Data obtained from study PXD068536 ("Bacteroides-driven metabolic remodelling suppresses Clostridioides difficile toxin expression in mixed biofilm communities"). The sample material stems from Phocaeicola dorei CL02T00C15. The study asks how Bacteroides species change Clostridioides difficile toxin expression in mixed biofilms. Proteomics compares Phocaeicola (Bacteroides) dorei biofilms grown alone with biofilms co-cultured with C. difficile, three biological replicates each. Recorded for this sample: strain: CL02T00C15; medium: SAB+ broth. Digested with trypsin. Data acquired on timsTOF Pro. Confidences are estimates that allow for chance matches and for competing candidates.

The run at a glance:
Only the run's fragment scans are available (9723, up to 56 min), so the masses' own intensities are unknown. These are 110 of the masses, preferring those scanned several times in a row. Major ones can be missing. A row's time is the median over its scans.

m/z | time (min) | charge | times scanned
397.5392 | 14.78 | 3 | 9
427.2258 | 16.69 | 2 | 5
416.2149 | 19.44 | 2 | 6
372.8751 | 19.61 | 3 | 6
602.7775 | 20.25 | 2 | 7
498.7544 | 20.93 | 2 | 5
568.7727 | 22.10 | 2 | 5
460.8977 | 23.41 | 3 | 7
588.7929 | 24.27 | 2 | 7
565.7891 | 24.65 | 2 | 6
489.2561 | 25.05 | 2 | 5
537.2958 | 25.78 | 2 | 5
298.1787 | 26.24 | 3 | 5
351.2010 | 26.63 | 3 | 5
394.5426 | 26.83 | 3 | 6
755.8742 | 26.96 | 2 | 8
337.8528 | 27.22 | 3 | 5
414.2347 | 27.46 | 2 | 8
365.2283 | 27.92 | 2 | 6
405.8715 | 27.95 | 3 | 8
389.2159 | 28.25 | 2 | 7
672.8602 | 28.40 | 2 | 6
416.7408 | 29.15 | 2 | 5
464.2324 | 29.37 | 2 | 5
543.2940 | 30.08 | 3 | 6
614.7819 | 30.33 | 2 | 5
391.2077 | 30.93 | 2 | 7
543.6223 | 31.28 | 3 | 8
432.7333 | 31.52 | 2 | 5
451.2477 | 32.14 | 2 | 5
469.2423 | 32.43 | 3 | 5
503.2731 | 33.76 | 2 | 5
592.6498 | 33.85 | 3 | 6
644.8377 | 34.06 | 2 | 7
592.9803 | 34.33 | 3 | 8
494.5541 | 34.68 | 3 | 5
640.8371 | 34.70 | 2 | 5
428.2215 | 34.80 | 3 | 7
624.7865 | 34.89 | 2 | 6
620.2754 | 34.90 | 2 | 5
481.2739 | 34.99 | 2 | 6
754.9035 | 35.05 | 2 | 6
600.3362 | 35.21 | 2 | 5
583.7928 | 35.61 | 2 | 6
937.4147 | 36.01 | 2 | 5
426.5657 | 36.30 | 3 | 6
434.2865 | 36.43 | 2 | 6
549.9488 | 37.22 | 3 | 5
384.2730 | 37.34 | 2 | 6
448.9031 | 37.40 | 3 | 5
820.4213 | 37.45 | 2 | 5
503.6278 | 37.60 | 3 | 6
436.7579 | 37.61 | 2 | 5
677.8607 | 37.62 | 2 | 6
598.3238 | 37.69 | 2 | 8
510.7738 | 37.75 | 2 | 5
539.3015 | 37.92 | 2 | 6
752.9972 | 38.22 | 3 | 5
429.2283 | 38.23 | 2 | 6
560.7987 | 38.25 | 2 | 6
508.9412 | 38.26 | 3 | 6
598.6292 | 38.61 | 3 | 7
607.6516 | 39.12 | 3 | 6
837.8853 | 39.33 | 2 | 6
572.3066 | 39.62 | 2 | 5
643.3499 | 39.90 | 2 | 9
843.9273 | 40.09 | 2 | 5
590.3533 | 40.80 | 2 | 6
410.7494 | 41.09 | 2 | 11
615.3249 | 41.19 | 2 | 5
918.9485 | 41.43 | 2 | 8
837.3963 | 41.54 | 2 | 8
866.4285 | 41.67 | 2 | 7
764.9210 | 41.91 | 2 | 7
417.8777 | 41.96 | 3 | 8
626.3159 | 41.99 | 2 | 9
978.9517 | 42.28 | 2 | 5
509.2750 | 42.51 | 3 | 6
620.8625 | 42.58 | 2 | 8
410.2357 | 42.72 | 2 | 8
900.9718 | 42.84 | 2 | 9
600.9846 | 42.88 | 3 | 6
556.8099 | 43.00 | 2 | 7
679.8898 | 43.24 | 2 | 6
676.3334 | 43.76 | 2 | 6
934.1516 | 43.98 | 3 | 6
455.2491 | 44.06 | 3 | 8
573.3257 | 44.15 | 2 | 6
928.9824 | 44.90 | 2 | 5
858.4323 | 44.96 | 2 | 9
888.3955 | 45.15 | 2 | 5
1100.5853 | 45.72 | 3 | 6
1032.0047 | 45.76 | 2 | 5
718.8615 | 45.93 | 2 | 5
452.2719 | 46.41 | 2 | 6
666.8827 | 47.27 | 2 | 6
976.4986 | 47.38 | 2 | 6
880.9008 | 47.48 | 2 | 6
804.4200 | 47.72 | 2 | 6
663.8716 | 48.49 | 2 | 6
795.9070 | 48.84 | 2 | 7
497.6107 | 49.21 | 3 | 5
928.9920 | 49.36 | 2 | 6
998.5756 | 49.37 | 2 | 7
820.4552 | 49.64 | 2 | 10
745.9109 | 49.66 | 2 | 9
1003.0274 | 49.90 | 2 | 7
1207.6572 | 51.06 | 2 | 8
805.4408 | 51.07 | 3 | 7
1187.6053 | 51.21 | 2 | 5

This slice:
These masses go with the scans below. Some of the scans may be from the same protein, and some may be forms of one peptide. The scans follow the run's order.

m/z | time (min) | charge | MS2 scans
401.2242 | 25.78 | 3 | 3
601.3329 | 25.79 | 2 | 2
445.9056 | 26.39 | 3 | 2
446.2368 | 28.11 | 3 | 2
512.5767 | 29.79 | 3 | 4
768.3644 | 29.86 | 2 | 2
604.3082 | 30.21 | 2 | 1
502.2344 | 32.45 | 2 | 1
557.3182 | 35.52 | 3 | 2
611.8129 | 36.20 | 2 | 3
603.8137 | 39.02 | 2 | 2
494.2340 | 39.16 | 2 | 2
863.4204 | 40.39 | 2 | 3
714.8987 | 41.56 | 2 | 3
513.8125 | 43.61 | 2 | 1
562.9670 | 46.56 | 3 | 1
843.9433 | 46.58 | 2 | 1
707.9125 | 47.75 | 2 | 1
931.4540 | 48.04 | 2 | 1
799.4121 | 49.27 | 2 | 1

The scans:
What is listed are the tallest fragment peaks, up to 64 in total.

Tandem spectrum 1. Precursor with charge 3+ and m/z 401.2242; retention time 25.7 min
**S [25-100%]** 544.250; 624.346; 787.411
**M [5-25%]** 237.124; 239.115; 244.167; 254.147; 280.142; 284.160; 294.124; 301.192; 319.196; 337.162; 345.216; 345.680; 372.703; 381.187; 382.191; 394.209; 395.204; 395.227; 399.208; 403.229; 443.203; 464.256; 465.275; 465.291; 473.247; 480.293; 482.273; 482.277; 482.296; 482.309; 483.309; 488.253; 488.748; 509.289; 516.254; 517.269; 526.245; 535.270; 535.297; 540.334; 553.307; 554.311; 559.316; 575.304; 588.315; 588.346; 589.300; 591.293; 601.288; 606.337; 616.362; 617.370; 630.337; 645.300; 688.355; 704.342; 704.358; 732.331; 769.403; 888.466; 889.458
Marked peaks: 244.167 -> y2, 280.142 -> int(AAH), 345.216 -> y3, 381.187 -> int(AAHT), 394.209 -> y7^2, 395.227 -> p-H2O^3, 443.203 -> int(YAAH), 464.256 -> y4-H2O, 482.273 -> y4, 488.253 -> y9^2, 535.297 -> y5-H2O, 553.307 -> y5, 606.337 -> y6-H2O, 624.346 -> y6, 769.403 -> y7-H2O, 787.411 -> y7, 888.466 -> y8
Top candidate: LISTYAAHTPK (99%)
Source protein: Tetratricopeptide repeat protein (DWW04_04920, A0A0K2HKE3)

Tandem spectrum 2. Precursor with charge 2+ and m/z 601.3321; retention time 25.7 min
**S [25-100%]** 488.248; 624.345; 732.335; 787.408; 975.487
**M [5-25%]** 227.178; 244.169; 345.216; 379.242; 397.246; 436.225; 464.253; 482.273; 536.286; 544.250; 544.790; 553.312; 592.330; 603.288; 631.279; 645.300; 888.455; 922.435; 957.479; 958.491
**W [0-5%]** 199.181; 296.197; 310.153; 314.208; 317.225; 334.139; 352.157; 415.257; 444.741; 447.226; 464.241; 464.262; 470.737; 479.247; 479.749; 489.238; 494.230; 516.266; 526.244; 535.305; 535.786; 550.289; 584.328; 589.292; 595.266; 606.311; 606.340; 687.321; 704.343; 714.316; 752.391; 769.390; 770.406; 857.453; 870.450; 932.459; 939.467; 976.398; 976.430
Same neutral mass as scan 1, in a different charge state and at about the same time. The peaks in common include scan 1's y2, y3, y4, y5, y6, y7, y8 and y9^2.
Marked peaks: 199.181 -> a2, 227.178 -> b2, 244.169 -> y2, 296.197 -> b3-H2O, 310.153 -> int(AHT), 314.208 -> b3, 345.216 -> y3, 397.246 -> b4-H2O, 415.257 -> b4, 436.225 -> y8-NH3^2, 444.741 -> y8^2, 464.262 -> y4-H2O, 479.247 -> y9-H2O^2, 479.749 -> b9^2, 482.273 -> y4, 488.248 -> y9^2, 535.305 -> y5-H2O, 535.786 -> y10-H2O^2, 536.286 -> y5-NH3, 544.790 -> y10^2, 553.312 -> y5, 592.330 -> p-H2O^2, 606.340 -> y6-H2O, 624.345 -> y6, 769.390 -> y7-H2O, 787.408 -> y7, 857.453 -> b8, 870.450 -> y8-H2O, 888.455 -> y8, 957.479 -> y9-H2O, 958.491 -> b9, 975.487 -> y9
Top candidate: LISTYAAHTPK (99%)
Source protein: Tetratricopeptide repeat protein (DWW04_04920, A0A0K2HKE3)

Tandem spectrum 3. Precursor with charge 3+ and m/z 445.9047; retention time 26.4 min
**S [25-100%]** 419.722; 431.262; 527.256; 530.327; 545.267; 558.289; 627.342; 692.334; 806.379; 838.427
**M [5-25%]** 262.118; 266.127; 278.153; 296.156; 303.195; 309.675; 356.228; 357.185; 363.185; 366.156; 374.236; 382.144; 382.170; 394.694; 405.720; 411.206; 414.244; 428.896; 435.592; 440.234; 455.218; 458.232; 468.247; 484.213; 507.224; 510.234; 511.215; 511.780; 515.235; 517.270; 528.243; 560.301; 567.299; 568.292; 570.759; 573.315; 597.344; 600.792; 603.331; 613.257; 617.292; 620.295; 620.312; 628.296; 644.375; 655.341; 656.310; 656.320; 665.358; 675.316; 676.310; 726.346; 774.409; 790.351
Marked peaks: 262.118 -> int(FN), 356.228 -> y4-H2O, 357.185 -> b3, 374.236 -> y4, 394.694 -> b7-H2O^2, 431.262 -> y5, 440.234 -> p-NH3^3, 458.232 -> b4, 517.270 -> a5, 527.256 -> b5-H2O, 528.243 -> b5-NH3, 530.327 -> y6, 545.267 -> b5, 627.342 -> y7-NH3, 644.375 -> y7, 675.316 -> b6-NH3, 692.334 -> b6, 774.409 -> y8-NH3, 806.379 -> b7
Top candidate: KNNTSFNVGAGVK (99%)
Source protein: Membrane protein (CE91St7_17410, A0A076IZG6)

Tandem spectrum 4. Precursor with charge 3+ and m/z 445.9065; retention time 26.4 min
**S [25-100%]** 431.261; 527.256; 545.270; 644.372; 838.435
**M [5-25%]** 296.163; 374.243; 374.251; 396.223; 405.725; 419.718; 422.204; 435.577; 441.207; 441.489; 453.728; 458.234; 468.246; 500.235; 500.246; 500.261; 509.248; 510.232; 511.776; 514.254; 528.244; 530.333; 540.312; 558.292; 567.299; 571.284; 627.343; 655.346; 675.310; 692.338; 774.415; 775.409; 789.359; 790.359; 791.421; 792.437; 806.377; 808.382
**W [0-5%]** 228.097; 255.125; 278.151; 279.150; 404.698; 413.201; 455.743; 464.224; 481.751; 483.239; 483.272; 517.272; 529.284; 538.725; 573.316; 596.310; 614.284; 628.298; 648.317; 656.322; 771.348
The same precursor as scan 3 and at about the same time. Recurring here: scan 3's b4, b5, b6, b7, y4, y5, y6 and y7.
Marked peaks: 374.243 -> y4, 396.223 -> y8^2, 431.261 -> y5, 441.207 -> b4-NH3, 458.234 -> b4, 481.751 -> y10-NH3^2, 517.272 -> a5, 527.256 -> b5-H2O, 528.244 -> b5-NH3, 530.333 -> y6, 545.270 -> b5, 627.343 -> y7-NH3, 644.372 -> y7, 675.310 -> b6-NH3, 692.338 -> b6, 774.415 -> y8-NH3, 789.359 -> b7-NH3, 806.377 -> b7
Top candidate: KNNTSFNVGAGVK (99%)
Source protein: Membrane protein (CE91St7_17410, A0A076IZG6)

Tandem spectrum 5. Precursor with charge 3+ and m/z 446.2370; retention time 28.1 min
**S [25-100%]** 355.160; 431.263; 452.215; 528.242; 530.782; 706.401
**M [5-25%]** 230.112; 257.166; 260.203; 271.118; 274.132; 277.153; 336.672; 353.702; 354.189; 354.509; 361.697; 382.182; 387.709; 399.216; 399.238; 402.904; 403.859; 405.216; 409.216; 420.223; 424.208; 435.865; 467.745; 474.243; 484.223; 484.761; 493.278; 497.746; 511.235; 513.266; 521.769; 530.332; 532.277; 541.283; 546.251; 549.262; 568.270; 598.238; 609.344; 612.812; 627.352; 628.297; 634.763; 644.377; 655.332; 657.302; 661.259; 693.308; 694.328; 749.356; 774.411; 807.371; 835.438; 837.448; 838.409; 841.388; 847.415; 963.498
Marked peaks: 230.112 -> b4^2, 387.709 -> y8-NH3^2, 431.263 -> y5, 528.242 -> b5-H2O, 530.332 -> y6, 546.251 -> b5, 627.352 -> y7-NH3, 644.377 -> y7, 693.308 -> b6, 774.411 -> y8-NH3, 807.371 -> b7
Top candidate: KN[Deamidated]NTSFNVGAGVK (35%); else KNN[Deamidated]TSFNVGAGVK (20%)
Source protein: Membrane protein (CE91St7_17410, A0A076IZG6), if the peptide is right

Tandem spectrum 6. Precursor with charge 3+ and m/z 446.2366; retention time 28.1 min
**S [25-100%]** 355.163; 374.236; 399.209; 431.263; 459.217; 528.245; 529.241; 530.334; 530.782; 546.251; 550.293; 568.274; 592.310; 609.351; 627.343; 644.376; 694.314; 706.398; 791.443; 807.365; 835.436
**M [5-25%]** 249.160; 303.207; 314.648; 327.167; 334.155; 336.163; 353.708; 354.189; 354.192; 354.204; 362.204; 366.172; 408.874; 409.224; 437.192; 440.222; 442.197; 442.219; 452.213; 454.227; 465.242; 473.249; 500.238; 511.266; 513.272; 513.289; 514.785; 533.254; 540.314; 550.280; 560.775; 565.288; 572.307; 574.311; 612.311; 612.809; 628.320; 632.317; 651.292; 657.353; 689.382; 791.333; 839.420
Compared with scan 4, this peptide measures about 0.99 Da heavier. Shared peaks include scan 4's y4, y5, y6 and y7. Shifted by that mass: that scan's b4 to 459.217, b5 to 546.251, b7 to 807.365.
Marked peaks: 303.207 -> y3, 374.236 -> y4, 431.263 -> y5, 440.222 -> p-H2O^3, 442.197 -> b4-NH3, 459.217 -> b4, 528.245 -> b5-H2O, 530.334 -> y6, 546.251 -> b5, 627.343 -> y7-NH3, 644.376 -> y7, 791.443 -> y8, 807.365 -> b7
Top candidate: KN[Deamidated]NTSFNVGAGVK (70%); else KNN[Deamidated]TSFNVGAGVK (25%)
Source protein: Membrane protein (CE91St7_17410, A0A076IZG6)

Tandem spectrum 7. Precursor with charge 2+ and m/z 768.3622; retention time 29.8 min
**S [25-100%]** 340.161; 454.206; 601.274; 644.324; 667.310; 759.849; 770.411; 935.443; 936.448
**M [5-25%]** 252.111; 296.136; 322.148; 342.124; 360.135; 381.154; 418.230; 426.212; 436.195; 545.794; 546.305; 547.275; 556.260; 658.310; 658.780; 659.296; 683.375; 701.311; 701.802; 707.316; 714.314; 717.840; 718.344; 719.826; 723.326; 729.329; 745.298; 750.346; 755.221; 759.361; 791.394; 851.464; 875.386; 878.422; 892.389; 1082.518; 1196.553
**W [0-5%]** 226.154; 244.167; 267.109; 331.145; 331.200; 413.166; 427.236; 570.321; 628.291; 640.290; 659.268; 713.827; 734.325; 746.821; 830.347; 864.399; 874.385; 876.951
Marked peaks: 226.154 -> y2-H2O, 244.167 -> y2, 252.111 -> int(HN), 322.148 -> b3-H2O, 331.200 -> y3, 340.161 -> b3, 418.230 -> y4, 426.212 -> a4, 436.195 -> b4-H2O, 454.206 -> b4, 547.275 -> y5, 601.274 -> b5, 640.290 -> b6-H2O, 644.324 -> y6, 658.310 -> y12-H2O^2, 667.310 -> y12^2, 717.840 -> y13^2, 718.344 -> y13^2 M+1, 759.361 -> p-H2O^2, 759.849 -> p-NH3^2, 791.394 -> y7, 864.399 -> a8, 874.385 -> b8-H2O, 878.422 -> y8, 892.389 -> b8, 935.443 -> y9, 936.448 -> y9 M+1, 1082.518 -> y10, 1196.553 -> y11
Top candidate: TTHNFGSFPESSPK (99%)
Source protein: DUF1573 domain-containing protein (FSA04_01395, A0A5C6LJD8)

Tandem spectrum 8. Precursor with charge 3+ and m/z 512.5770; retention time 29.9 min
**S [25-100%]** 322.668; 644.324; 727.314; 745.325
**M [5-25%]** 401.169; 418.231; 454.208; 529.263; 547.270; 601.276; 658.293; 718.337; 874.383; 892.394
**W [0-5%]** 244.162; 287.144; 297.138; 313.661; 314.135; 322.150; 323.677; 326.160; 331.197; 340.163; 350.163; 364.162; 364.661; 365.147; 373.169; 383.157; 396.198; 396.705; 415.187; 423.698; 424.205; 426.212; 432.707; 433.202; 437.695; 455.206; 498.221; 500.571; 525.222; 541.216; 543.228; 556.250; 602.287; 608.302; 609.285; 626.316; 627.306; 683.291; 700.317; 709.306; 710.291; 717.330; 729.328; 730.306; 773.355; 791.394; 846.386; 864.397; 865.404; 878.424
The same neutral mass as scan 7, at another charge and at about the same time. The peaks in common include scan 7's b8, y2, y3, y4, y5, y6, y7 and y8.
Marked peaks: 244.162 -> y2, 313.661 -> y6-H2O^2, 314.135 -> int(PES), 322.150 -> b3-H2O, 322.668 -> y6^2, 331.197 -> y3, 340.163 -> b3, 364.162 -> b7-H2O^2, 373.169 -> b7^2, 396.198 -> y7^2, 401.169 -> int(PESS), 418.231 -> y4, 426.212 -> a4, 437.695 -> b8-H2O^2, 454.208 -> b4, 498.221 -> int(PESSP), 529.263 -> y5-H2O, 547.270 -> y5, 601.276 -> b5, 626.316 -> y6-H2O, 627.306 -> y6-NH3, 644.324 -> y6, 658.293 -> b6, 717.330 -> a7, 727.314 -> b7-H2O, 745.325 -> b7, 791.394 -> y7, 864.397 -> a8, 865.404 -> a8 M+1, 874.383 -> b8-H2O, 878.424 -> y8, 892.394 -> b8
Top candidate: TTHNFGSFPESSPK (99%)
Source protein: DUF1573 domain-containing protein (FSA04_01395, A0A5C6LJD8)

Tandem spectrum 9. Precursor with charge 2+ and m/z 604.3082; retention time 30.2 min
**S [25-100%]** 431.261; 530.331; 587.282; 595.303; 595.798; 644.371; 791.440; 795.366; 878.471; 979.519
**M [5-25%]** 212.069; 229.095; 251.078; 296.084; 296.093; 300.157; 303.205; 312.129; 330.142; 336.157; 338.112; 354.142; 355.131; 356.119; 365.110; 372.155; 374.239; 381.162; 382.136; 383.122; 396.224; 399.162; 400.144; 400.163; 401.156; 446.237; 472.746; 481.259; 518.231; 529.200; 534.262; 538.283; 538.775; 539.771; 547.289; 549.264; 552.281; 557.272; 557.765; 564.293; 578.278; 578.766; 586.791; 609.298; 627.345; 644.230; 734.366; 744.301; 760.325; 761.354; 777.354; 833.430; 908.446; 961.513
Compared with scan 3, this peptide measures about 128.09 Da lighter. Shared peaks include scan 3's y4, y5, y6 and y7. Shifted by that mass: that scan's b3 to 229.095 (b2 here), b4 to 330.142 (b3 here).
Marked peaks: 212.069 -> b2-NH3, 229.095 -> b2, 303.205 -> y3, 312.129 -> b3-H2O, 330.142 -> b3, 336.157 -> int(TSF), 374.239 -> y4, 396.224 -> y8^2, 399.162 -> b4-H2O, 400.144 -> b4-NH3, 431.261 -> y5, 481.259 -> y10-H2O^2, 530.331 -> y6, 538.283 -> y11-H2O^2, 538.775 -> y11-NH3^2, 547.289 -> y11^2, 595.303 -> p-H2O^2, 595.798 -> p-NH3^2, 627.345 -> y7-NH3, 644.371 -> y7, 760.325 -> b7-NH3, 777.354 -> b7, 791.440 -> y8, 878.471 -> y9, 961.513 -> y10-H2O, 979.519 -> y10
Top candidate: NNTSFNVGAGVK (99%)
Source protein: Membrane protein (CE91St7_17410, A0A076IZG6)

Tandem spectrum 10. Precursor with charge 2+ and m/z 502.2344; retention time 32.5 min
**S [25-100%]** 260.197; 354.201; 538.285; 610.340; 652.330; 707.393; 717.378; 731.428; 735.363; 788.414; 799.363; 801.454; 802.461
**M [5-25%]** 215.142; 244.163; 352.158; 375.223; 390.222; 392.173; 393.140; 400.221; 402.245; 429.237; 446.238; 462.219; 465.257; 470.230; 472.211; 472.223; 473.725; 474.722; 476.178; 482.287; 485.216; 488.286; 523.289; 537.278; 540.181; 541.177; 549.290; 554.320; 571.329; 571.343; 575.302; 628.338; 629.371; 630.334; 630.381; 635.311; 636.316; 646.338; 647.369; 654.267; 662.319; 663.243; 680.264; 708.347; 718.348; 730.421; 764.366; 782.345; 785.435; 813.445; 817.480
Marked peaks: 260.197 -> y2, 375.223 -> y3, 393.140 -> int(NYD), 470.230 -> p-CH4SO^2, 473.725 -> y7^2, 538.285 -> y4, 652.330 -> y5, 680.264 -> b6-CH4SO, 735.363 -> y6-CH4SO, 782.345 -> y6-NH3, 799.363 -> y6
Top candidate: GFM[Oxidation]NYDLK (99%)
Source protein: Membrane protein (CE91St7_17410, A0A076IZG6)

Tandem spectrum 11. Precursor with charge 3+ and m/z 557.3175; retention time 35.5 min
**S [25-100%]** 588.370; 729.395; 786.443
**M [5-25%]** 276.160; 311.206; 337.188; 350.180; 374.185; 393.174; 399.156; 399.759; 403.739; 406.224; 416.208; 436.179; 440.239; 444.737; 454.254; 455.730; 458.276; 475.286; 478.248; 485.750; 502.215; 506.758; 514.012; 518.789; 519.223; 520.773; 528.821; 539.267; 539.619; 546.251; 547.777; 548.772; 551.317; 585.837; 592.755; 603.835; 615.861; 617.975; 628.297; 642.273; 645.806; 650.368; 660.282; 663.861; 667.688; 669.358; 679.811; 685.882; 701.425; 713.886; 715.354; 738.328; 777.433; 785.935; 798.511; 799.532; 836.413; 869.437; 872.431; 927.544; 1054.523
Marked peaks: 399.759 -> y8^2, 475.286 -> y5, 502.215 -> int(EDKE), 551.317 -> p-H2O^3, 585.837 -> y11^2, 588.370 -> y6, 650.368 -> y12^2, 685.882 -> y13^2, 729.395 -> y14^2, 777.433 -> y15-NH3^2, 785.935 -> y15^2, 798.511 -> y8, 872.431 -> b8, 927.544 -> y9
Top candidate: VLSAEDKEPLIGATVK (99%)
Source protein: TonB-dependent receptor (DWW04_20740, A0A412YUG1)

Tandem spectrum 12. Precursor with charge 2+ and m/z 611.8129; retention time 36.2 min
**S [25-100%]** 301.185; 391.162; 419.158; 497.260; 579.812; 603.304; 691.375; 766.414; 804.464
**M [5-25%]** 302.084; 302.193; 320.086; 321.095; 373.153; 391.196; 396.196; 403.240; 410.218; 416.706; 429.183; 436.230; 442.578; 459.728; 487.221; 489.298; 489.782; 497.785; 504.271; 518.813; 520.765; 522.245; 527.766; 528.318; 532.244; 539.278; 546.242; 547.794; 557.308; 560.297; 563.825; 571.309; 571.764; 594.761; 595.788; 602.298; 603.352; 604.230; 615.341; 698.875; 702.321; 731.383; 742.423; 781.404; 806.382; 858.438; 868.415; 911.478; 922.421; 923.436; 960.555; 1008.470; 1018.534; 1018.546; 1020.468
Marked peaks: 301.185 -> y3, 302.084 -> b3-H2O, 320.086 -> b3, 391.162 -> a4, 391.196 -> int(IYN), 419.158 -> b4, 528.318 -> y5, 532.244 -> b5, 579.812 -> p-CH4SO^2, 603.304 -> p-NH3^2, 691.375 -> y6, 804.464 -> y7, 858.438 -> b8-CH4SO, 922.421 -> b8, 960.555 -> y9
Top candidate: M[Oxidation]DGVIYNIPGK (99%)
Source protein: DUF4831 domain-containing protein (CE91St7_19510, A0A076ISK2)

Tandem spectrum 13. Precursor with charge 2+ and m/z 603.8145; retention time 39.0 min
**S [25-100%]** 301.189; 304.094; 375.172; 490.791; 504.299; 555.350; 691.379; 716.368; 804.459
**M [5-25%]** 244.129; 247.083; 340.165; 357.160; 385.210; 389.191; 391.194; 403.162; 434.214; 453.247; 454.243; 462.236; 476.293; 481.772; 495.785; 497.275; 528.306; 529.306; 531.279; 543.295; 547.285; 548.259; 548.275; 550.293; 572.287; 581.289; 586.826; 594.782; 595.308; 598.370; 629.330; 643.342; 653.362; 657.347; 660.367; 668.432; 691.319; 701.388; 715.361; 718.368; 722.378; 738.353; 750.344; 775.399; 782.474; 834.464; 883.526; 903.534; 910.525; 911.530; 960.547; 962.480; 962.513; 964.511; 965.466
Against scan 12, this peptide measures about 16.00 Da lighter. Recurring here: that scan's y3, y5, y6, y7 and y9. Shifted by that mass: that scan's b3 to 304.094, b4 to 403.162.
Marked peaks: 301.189 -> y3, 304.094 -> b3, 385.210 -> int(DGVI), 391.194 -> int(IYN), 403.162 -> b4, 528.306 -> y5, 595.308 -> p-NH3^2, 691.379 -> y6, 804.459 -> y7, 903.534 -> y8, 960.547 -> y9
Top candidate: MDGVIYNIPGK (99%)
Source protein: DUF4831 domain-containing protein (CE91St7_19510, A0A076ISK2)

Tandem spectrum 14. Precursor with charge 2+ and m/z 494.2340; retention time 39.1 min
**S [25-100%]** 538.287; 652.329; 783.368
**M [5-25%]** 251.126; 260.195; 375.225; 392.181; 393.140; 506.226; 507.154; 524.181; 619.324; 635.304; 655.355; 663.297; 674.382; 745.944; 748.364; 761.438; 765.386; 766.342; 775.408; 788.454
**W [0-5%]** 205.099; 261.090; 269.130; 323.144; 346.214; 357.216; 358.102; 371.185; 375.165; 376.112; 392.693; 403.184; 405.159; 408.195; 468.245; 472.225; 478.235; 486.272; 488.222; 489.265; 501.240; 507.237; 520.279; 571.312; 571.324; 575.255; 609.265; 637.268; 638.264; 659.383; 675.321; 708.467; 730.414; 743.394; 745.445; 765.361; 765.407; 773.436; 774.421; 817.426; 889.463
Compared with scan 10, the neutral mass is about 16.00 Da lighter. Shared peaks include that scan's y2, y3, y4 and y5. Shifted by that mass: scan 10's y6 to 783.368.
Marked peaks: 205.099 -> b2, 260.195 -> y2, 357.216 -> y3-H2O, 375.225 -> y3, 392.181 -> y6^2, 393.140 -> int(NYD), 506.226 -> int(NYDL), 520.279 -> y4-H2O, 524.181 -> int(MNYD), 538.287 -> y4, 635.304 -> y5-NH3, 652.329 -> y5, 765.361 -> y6-H2O, 766.342 -> y6-NH3, 783.368 -> y6
Top candidate: GFMNYDLK (99%)
Source protein: Membrane protein (CE91St7_17410, A0A076IZG6)

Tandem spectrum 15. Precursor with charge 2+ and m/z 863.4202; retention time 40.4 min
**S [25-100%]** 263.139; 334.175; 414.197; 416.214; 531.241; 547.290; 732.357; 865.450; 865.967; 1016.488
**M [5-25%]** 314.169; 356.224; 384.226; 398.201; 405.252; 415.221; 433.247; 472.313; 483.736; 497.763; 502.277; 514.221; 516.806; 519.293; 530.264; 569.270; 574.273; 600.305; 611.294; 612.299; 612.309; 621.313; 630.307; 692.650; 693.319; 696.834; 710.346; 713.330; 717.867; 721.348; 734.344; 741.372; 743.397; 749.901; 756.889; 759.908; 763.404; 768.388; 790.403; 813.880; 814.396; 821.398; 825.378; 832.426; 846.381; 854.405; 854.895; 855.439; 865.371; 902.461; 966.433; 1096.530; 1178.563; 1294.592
Marked peaks: 263.139 -> b2, 334.175 -> b3, 398.201 -> y4-H2O, 405.252 -> a4, 416.214 -> y4, 433.247 -> b4, 514.221 -> y5-NH3, 519.293 -> a5, 530.264 -> b5-NH3, 531.241 -> y5, 547.290 -> b5, 612.299 -> y6-H2O, 630.307 -> y6, 693.319 -> b6-NH3, 696.834 -> y13^2, 710.346 -> b6, 732.357 -> y14^2, 743.397 -> y7, 813.880 -> y15^2, 825.378 -> b7, 854.405 -> p-H2O^2, 854.895 -> p-NH3^2, 865.371 -> b8-NH3, 966.433 -> b9-NH3, 1016.488 -> y10, 1096.530 -> b10, 1178.563 -> b11-NH3
Top candidate: VYAVNYDGTLVDPDGK (99%)
Source protein: Cell surface protein (F2Y61_22950, A0A5M5ZN80)

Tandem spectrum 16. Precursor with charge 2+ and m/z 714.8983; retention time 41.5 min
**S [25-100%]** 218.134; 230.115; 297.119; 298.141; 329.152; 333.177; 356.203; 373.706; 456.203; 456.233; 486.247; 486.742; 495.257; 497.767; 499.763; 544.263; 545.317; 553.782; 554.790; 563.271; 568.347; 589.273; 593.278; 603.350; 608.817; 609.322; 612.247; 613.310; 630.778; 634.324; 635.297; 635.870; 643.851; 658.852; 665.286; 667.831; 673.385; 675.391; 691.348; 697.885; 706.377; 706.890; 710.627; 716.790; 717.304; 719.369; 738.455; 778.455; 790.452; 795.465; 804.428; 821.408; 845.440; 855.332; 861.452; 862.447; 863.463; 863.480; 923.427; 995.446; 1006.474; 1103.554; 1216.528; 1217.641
Marked peaks: 333.177 -> y3, 486.742 -> y10-NH3^2, 495.257 -> y10^2, 568.347 -> b5, 608.817 -> y12^2, 609.322 -> y12^2 M+1, 634.324 -> y6, 691.348 -> y7, 706.377 -> p-NH3^2, 738.455 -> b7, 778.455 -> b8-NH3, 795.465 -> b8, 804.428 -> y8, 861.452 -> y9, 1103.554 -> y11
Top candidate: IVINQGLGMAVADK (99%)
Source protein: Large ribosomal subunit protein uL5 (rplE, A0AA95KTX3)

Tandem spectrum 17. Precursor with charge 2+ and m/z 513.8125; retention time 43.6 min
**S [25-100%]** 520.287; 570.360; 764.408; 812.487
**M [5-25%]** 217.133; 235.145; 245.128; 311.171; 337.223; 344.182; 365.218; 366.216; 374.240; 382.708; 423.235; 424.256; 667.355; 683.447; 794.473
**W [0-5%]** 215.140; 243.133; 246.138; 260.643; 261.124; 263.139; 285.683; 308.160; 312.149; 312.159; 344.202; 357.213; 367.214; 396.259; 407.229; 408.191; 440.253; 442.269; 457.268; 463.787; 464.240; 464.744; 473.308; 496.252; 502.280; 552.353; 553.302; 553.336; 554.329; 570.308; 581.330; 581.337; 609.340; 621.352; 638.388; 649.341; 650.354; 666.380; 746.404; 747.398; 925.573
Marked peaks: 215.140 -> b2, 285.683 -> y5^2, 311.171 -> int(PVN), 344.182 -> b3, 357.213 -> y3-NH3, 374.240 -> y3, 424.256 -> int(IPVN), 457.268 -> b4, 473.308 -> y4, 553.336 -> y5-NH3, 570.360 -> y5, 683.447 -> y6, 794.473 -> y7-H2O, 812.487 -> y7, 925.573 -> y8
Top candidate: TIEIPVNLK (99%)
Source protein: Membrane protein (CE91St7_17410, A0A076IZG6)

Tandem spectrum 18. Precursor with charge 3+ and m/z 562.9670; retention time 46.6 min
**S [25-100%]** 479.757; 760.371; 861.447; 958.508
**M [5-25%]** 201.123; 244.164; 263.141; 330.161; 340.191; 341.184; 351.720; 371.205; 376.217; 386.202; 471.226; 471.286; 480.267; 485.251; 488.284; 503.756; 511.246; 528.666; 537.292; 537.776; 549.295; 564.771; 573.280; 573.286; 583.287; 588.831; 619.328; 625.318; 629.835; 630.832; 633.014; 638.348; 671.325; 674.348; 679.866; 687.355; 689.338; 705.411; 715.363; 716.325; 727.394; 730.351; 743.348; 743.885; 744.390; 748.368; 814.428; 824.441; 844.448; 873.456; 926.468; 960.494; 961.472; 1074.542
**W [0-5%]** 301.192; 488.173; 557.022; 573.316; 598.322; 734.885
Marked peaks: 201.123 -> b2, 330.161 -> b3, 371.205 -> y3, 386.202 -> int(IANS), 485.251 -> y4, 537.776 -> y10^2, 564.771 -> y11-NH3^2, 573.286 -> y11^2, 629.835 -> y12^2, 671.325 -> y6-H2O, 689.338 -> y6, 727.394 -> b7, 734.885 -> y14-H2O^2, 743.348 -> y7-NH3, 743.885 -> y14^2, 760.371 -> y7, 814.428 -> b8, 873.456 -> y8, 960.494 -> y9, 1074.542 -> y10
Top candidate: SLEVIANSLAGFNHSK (99%)
Source protein: Small ribosomal subunit protein uS4 (rpsD, A0A076J168)

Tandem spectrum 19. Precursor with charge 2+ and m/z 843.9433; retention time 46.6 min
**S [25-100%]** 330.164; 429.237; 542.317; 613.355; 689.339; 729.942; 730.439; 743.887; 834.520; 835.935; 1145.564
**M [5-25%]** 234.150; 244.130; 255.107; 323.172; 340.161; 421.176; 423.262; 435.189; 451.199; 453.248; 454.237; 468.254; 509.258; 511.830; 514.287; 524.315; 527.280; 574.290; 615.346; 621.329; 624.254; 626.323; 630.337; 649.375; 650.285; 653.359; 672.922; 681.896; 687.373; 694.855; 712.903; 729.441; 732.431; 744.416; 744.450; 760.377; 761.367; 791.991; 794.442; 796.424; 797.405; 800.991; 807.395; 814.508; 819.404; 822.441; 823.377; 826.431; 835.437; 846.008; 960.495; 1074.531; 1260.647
Same neutral mass as scan 18, at another charge and at about the same time. Shared peaks include scan 18's b3, y6, y7, y9, y10 and y14^2.
Marked peaks: 330.164 -> b3, 429.237 -> b4, 524.315 -> b5-H2O, 542.317 -> b5, 613.355 -> b6, 621.329 -> y12-NH3^2, 689.339 -> y6, 743.887 -> y14^2, 760.377 -> y7, 796.424 -> b8-H2O, 797.405 -> b8-NH3, 835.437 -> p-NH3^2, 960.495 -> y9, 1074.531 -> y10, 1145.564 -> y11
Top candidate: SLEVIANSLAGFNHSK (99%)
Source protein: Small ribosomal subunit protein uS4 (rpsD, A0A076J168)

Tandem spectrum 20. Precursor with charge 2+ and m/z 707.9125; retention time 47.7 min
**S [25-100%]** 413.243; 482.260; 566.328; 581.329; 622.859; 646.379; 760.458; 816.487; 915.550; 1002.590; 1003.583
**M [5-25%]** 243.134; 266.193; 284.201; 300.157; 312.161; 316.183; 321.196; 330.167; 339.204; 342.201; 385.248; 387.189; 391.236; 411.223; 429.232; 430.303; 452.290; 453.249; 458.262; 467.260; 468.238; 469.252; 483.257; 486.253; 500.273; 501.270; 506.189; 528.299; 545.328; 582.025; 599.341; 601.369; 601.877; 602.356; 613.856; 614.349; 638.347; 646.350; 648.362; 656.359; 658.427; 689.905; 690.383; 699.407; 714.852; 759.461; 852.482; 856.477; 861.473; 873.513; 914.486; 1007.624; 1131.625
Marked peaks: 243.134 -> int(LE), 284.201 -> b3, 330.167 -> int(LES), 342.201 -> int(VLE), 385.248 -> a4, 387.189 -> int(GITD), 413.243 -> b4, 429.232 -> int(VLES), 430.303 -> y4, 482.260 -> b5-H2O, 500.273 -> b5, 528.299 -> y5-NH3, 545.328 -> y5, 581.329 -> b6-H2O, 599.341 -> b6, 613.856 -> y12-H2O^2, 614.349 -> y12-NH3^2, 622.859 -> y12^2, 638.347 -> b7-H2O, 646.379 -> y6, 656.359 -> b7, 699.407 -> p-NH3^2, 759.461 -> y7, 816.487 -> y8, 852.482 -> b9-H2O, 915.550 -> y9, 1002.590 -> y10, 1131.625 -> y11
Top candidate: AVLESVGITDVLAK (99%)
Source protein: Small ribosomal subunit protein uS5 (rpsE, A0A413GVP8)

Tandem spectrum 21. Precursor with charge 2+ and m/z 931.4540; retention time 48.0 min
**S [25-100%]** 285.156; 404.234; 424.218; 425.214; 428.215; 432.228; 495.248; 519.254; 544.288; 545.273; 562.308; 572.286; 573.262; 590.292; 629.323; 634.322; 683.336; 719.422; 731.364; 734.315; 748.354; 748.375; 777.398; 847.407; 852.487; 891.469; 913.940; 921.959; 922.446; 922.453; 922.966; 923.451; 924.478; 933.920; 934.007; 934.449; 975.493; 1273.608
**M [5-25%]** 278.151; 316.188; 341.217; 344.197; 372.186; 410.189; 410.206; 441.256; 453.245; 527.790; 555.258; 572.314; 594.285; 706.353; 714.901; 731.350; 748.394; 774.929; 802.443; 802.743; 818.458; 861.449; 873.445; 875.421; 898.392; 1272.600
Marked peaks: 285.156 -> b3, 424.218 -> y3, 432.228 -> b4, 495.248 -> y4, 519.254 -> b5, 572.286 -> b6-H2O, 573.262 -> b6-NH3, 590.292 -> b6, 683.336 -> y6, 922.446 -> p-H2O^2, 1272.600 -> y11
Top candidate: GLNFSAPLSEYTSAYNK (90%)
Source protein: DUF4251 domain-containing protein (CE91St7_06870, A0A076J2T9)

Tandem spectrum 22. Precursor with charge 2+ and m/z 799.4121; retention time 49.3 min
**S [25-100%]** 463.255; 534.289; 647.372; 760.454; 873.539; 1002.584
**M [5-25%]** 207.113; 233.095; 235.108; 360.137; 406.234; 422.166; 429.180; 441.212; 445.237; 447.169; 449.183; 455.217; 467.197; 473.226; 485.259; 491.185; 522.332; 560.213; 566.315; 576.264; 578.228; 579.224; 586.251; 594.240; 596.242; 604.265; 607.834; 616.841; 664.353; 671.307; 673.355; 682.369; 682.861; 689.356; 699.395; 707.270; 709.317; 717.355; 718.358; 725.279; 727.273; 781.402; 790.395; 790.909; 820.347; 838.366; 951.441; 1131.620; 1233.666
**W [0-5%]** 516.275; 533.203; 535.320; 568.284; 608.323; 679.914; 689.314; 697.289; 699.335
Marked peaks: 207.113 -> a2, 233.095 -> int(MT), 235.108 -> b2, 406.234 -> y4, 445.237 -> y5-H2O, 449.183 -> b4-H2O, 463.255 -> y5, 467.197 -> b4, 473.226 -> int(TEEI), 485.259 -> int(EEIL), 516.275 -> y6-H2O, 534.289 -> y6, 566.315 -> y11^2, 578.228 -> b5-H2O, 596.242 -> b5, 607.834 -> y12-H2O^2, 608.323 -> y12-NH3^2, 616.841 -> y12^2, 647.372 -> y7, 673.355 -> y13-H2O^2, 682.369 -> y13^2, 697.289 -> a6, 707.270 -> b6-H2O, 725.279 -> b6, 760.454 -> y8, 790.395 -> p-H2O^2, 790.909 -> p-NH3^2, 820.347 -> b7-H2O, 838.366 -> b7, 873.539 -> y9, 951.441 -> b8, 1002.584 -> y10, 1131.620 -> y11
Top candidate: SFMTEEILIAGSTAK (99%)
Source protein: DUF4831 domain-containing protein (CE91St7_19510, A0A076ISK2)

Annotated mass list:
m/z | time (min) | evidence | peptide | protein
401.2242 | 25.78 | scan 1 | LISTYAAHTPK | Tetratricopeptide repeat protein (A0A0K2HKE3)
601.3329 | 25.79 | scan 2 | LISTYAAHTPK | Tetratricopeptide repeat protein (A0A0K2HKE3)
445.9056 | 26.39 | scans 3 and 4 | KNNTSFNVGAGVK | Membrane protein (A0A076IZG6)
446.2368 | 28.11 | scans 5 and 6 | KN[Deamidated]NTSFNVGAGVK (site uncertain) | Membrane protein (A0A076IZG6)
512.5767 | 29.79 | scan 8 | TTHNFGSFPESSPK | DUF1573 domain-containing protein (A0A5C6LJD8)
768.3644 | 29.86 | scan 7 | TTHNFGSFPESSPK | DUF1573 domain-containing protein (A0A5C6LJD8)
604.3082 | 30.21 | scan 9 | NNTSFNVGAGVK | Membrane protein (A0A076IZG6)
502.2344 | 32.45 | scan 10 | GFM[Oxidation]NYDLK | Membrane protein (A0A076IZG6)
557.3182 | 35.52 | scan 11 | VLSAEDKEPLIGATVK | TonB-dependent receptor (A0A412YUG1)
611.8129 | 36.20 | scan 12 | M[Oxidation]DGVIYNIPGK | DUF4831 domain-containing protein (A0A076ISK2)
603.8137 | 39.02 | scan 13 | MDGVIYNIPGK | DUF4831 domain-containing protein (A0A076ISK2)
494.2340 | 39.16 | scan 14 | GFMNYDLK | Membrane protein (A0A076IZG6)
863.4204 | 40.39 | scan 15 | VYAVNYDGTLVDPDGK | Cell surface protein (A0A5M5ZN80)
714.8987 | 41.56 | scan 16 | IVINQGLGMAVADK | rplE
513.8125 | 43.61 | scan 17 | TIEIPVNLK | Membrane protein (A0A076IZG6)
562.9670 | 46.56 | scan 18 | SLEVIANSLAGFNHSK | rpsD
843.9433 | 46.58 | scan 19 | SLEVIANSLAGFNHSK | rpsD
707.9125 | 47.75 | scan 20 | AVLESVGITDVLAK | rpsE
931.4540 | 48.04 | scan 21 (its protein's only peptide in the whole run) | GLNFSAPLSEYTSAYNK | DUF4251 domain-containing protein (A0A076J2T9) (rests on one peptide)
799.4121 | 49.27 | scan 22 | SFMTEEILIAGSTAK | DUF4831 domain-containing protein (A0A076ISK2)

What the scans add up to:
- Scans 3, 4, 6, 9, 10, 14 and 17: 4 peptides of Membrane protein (CE91St7_17410, A0A076IZG6). These scans cover residues 93-101 and 129-149 of its 202 residues. Scan 5 may belong here too.
- Scans 12, 13 and 22: 2 peptides of DUF4831 domain-containing protein (CE91St7_19510, A0A076ISK2). These scans cover residues 148-162 and 283-293 of its 349 residues.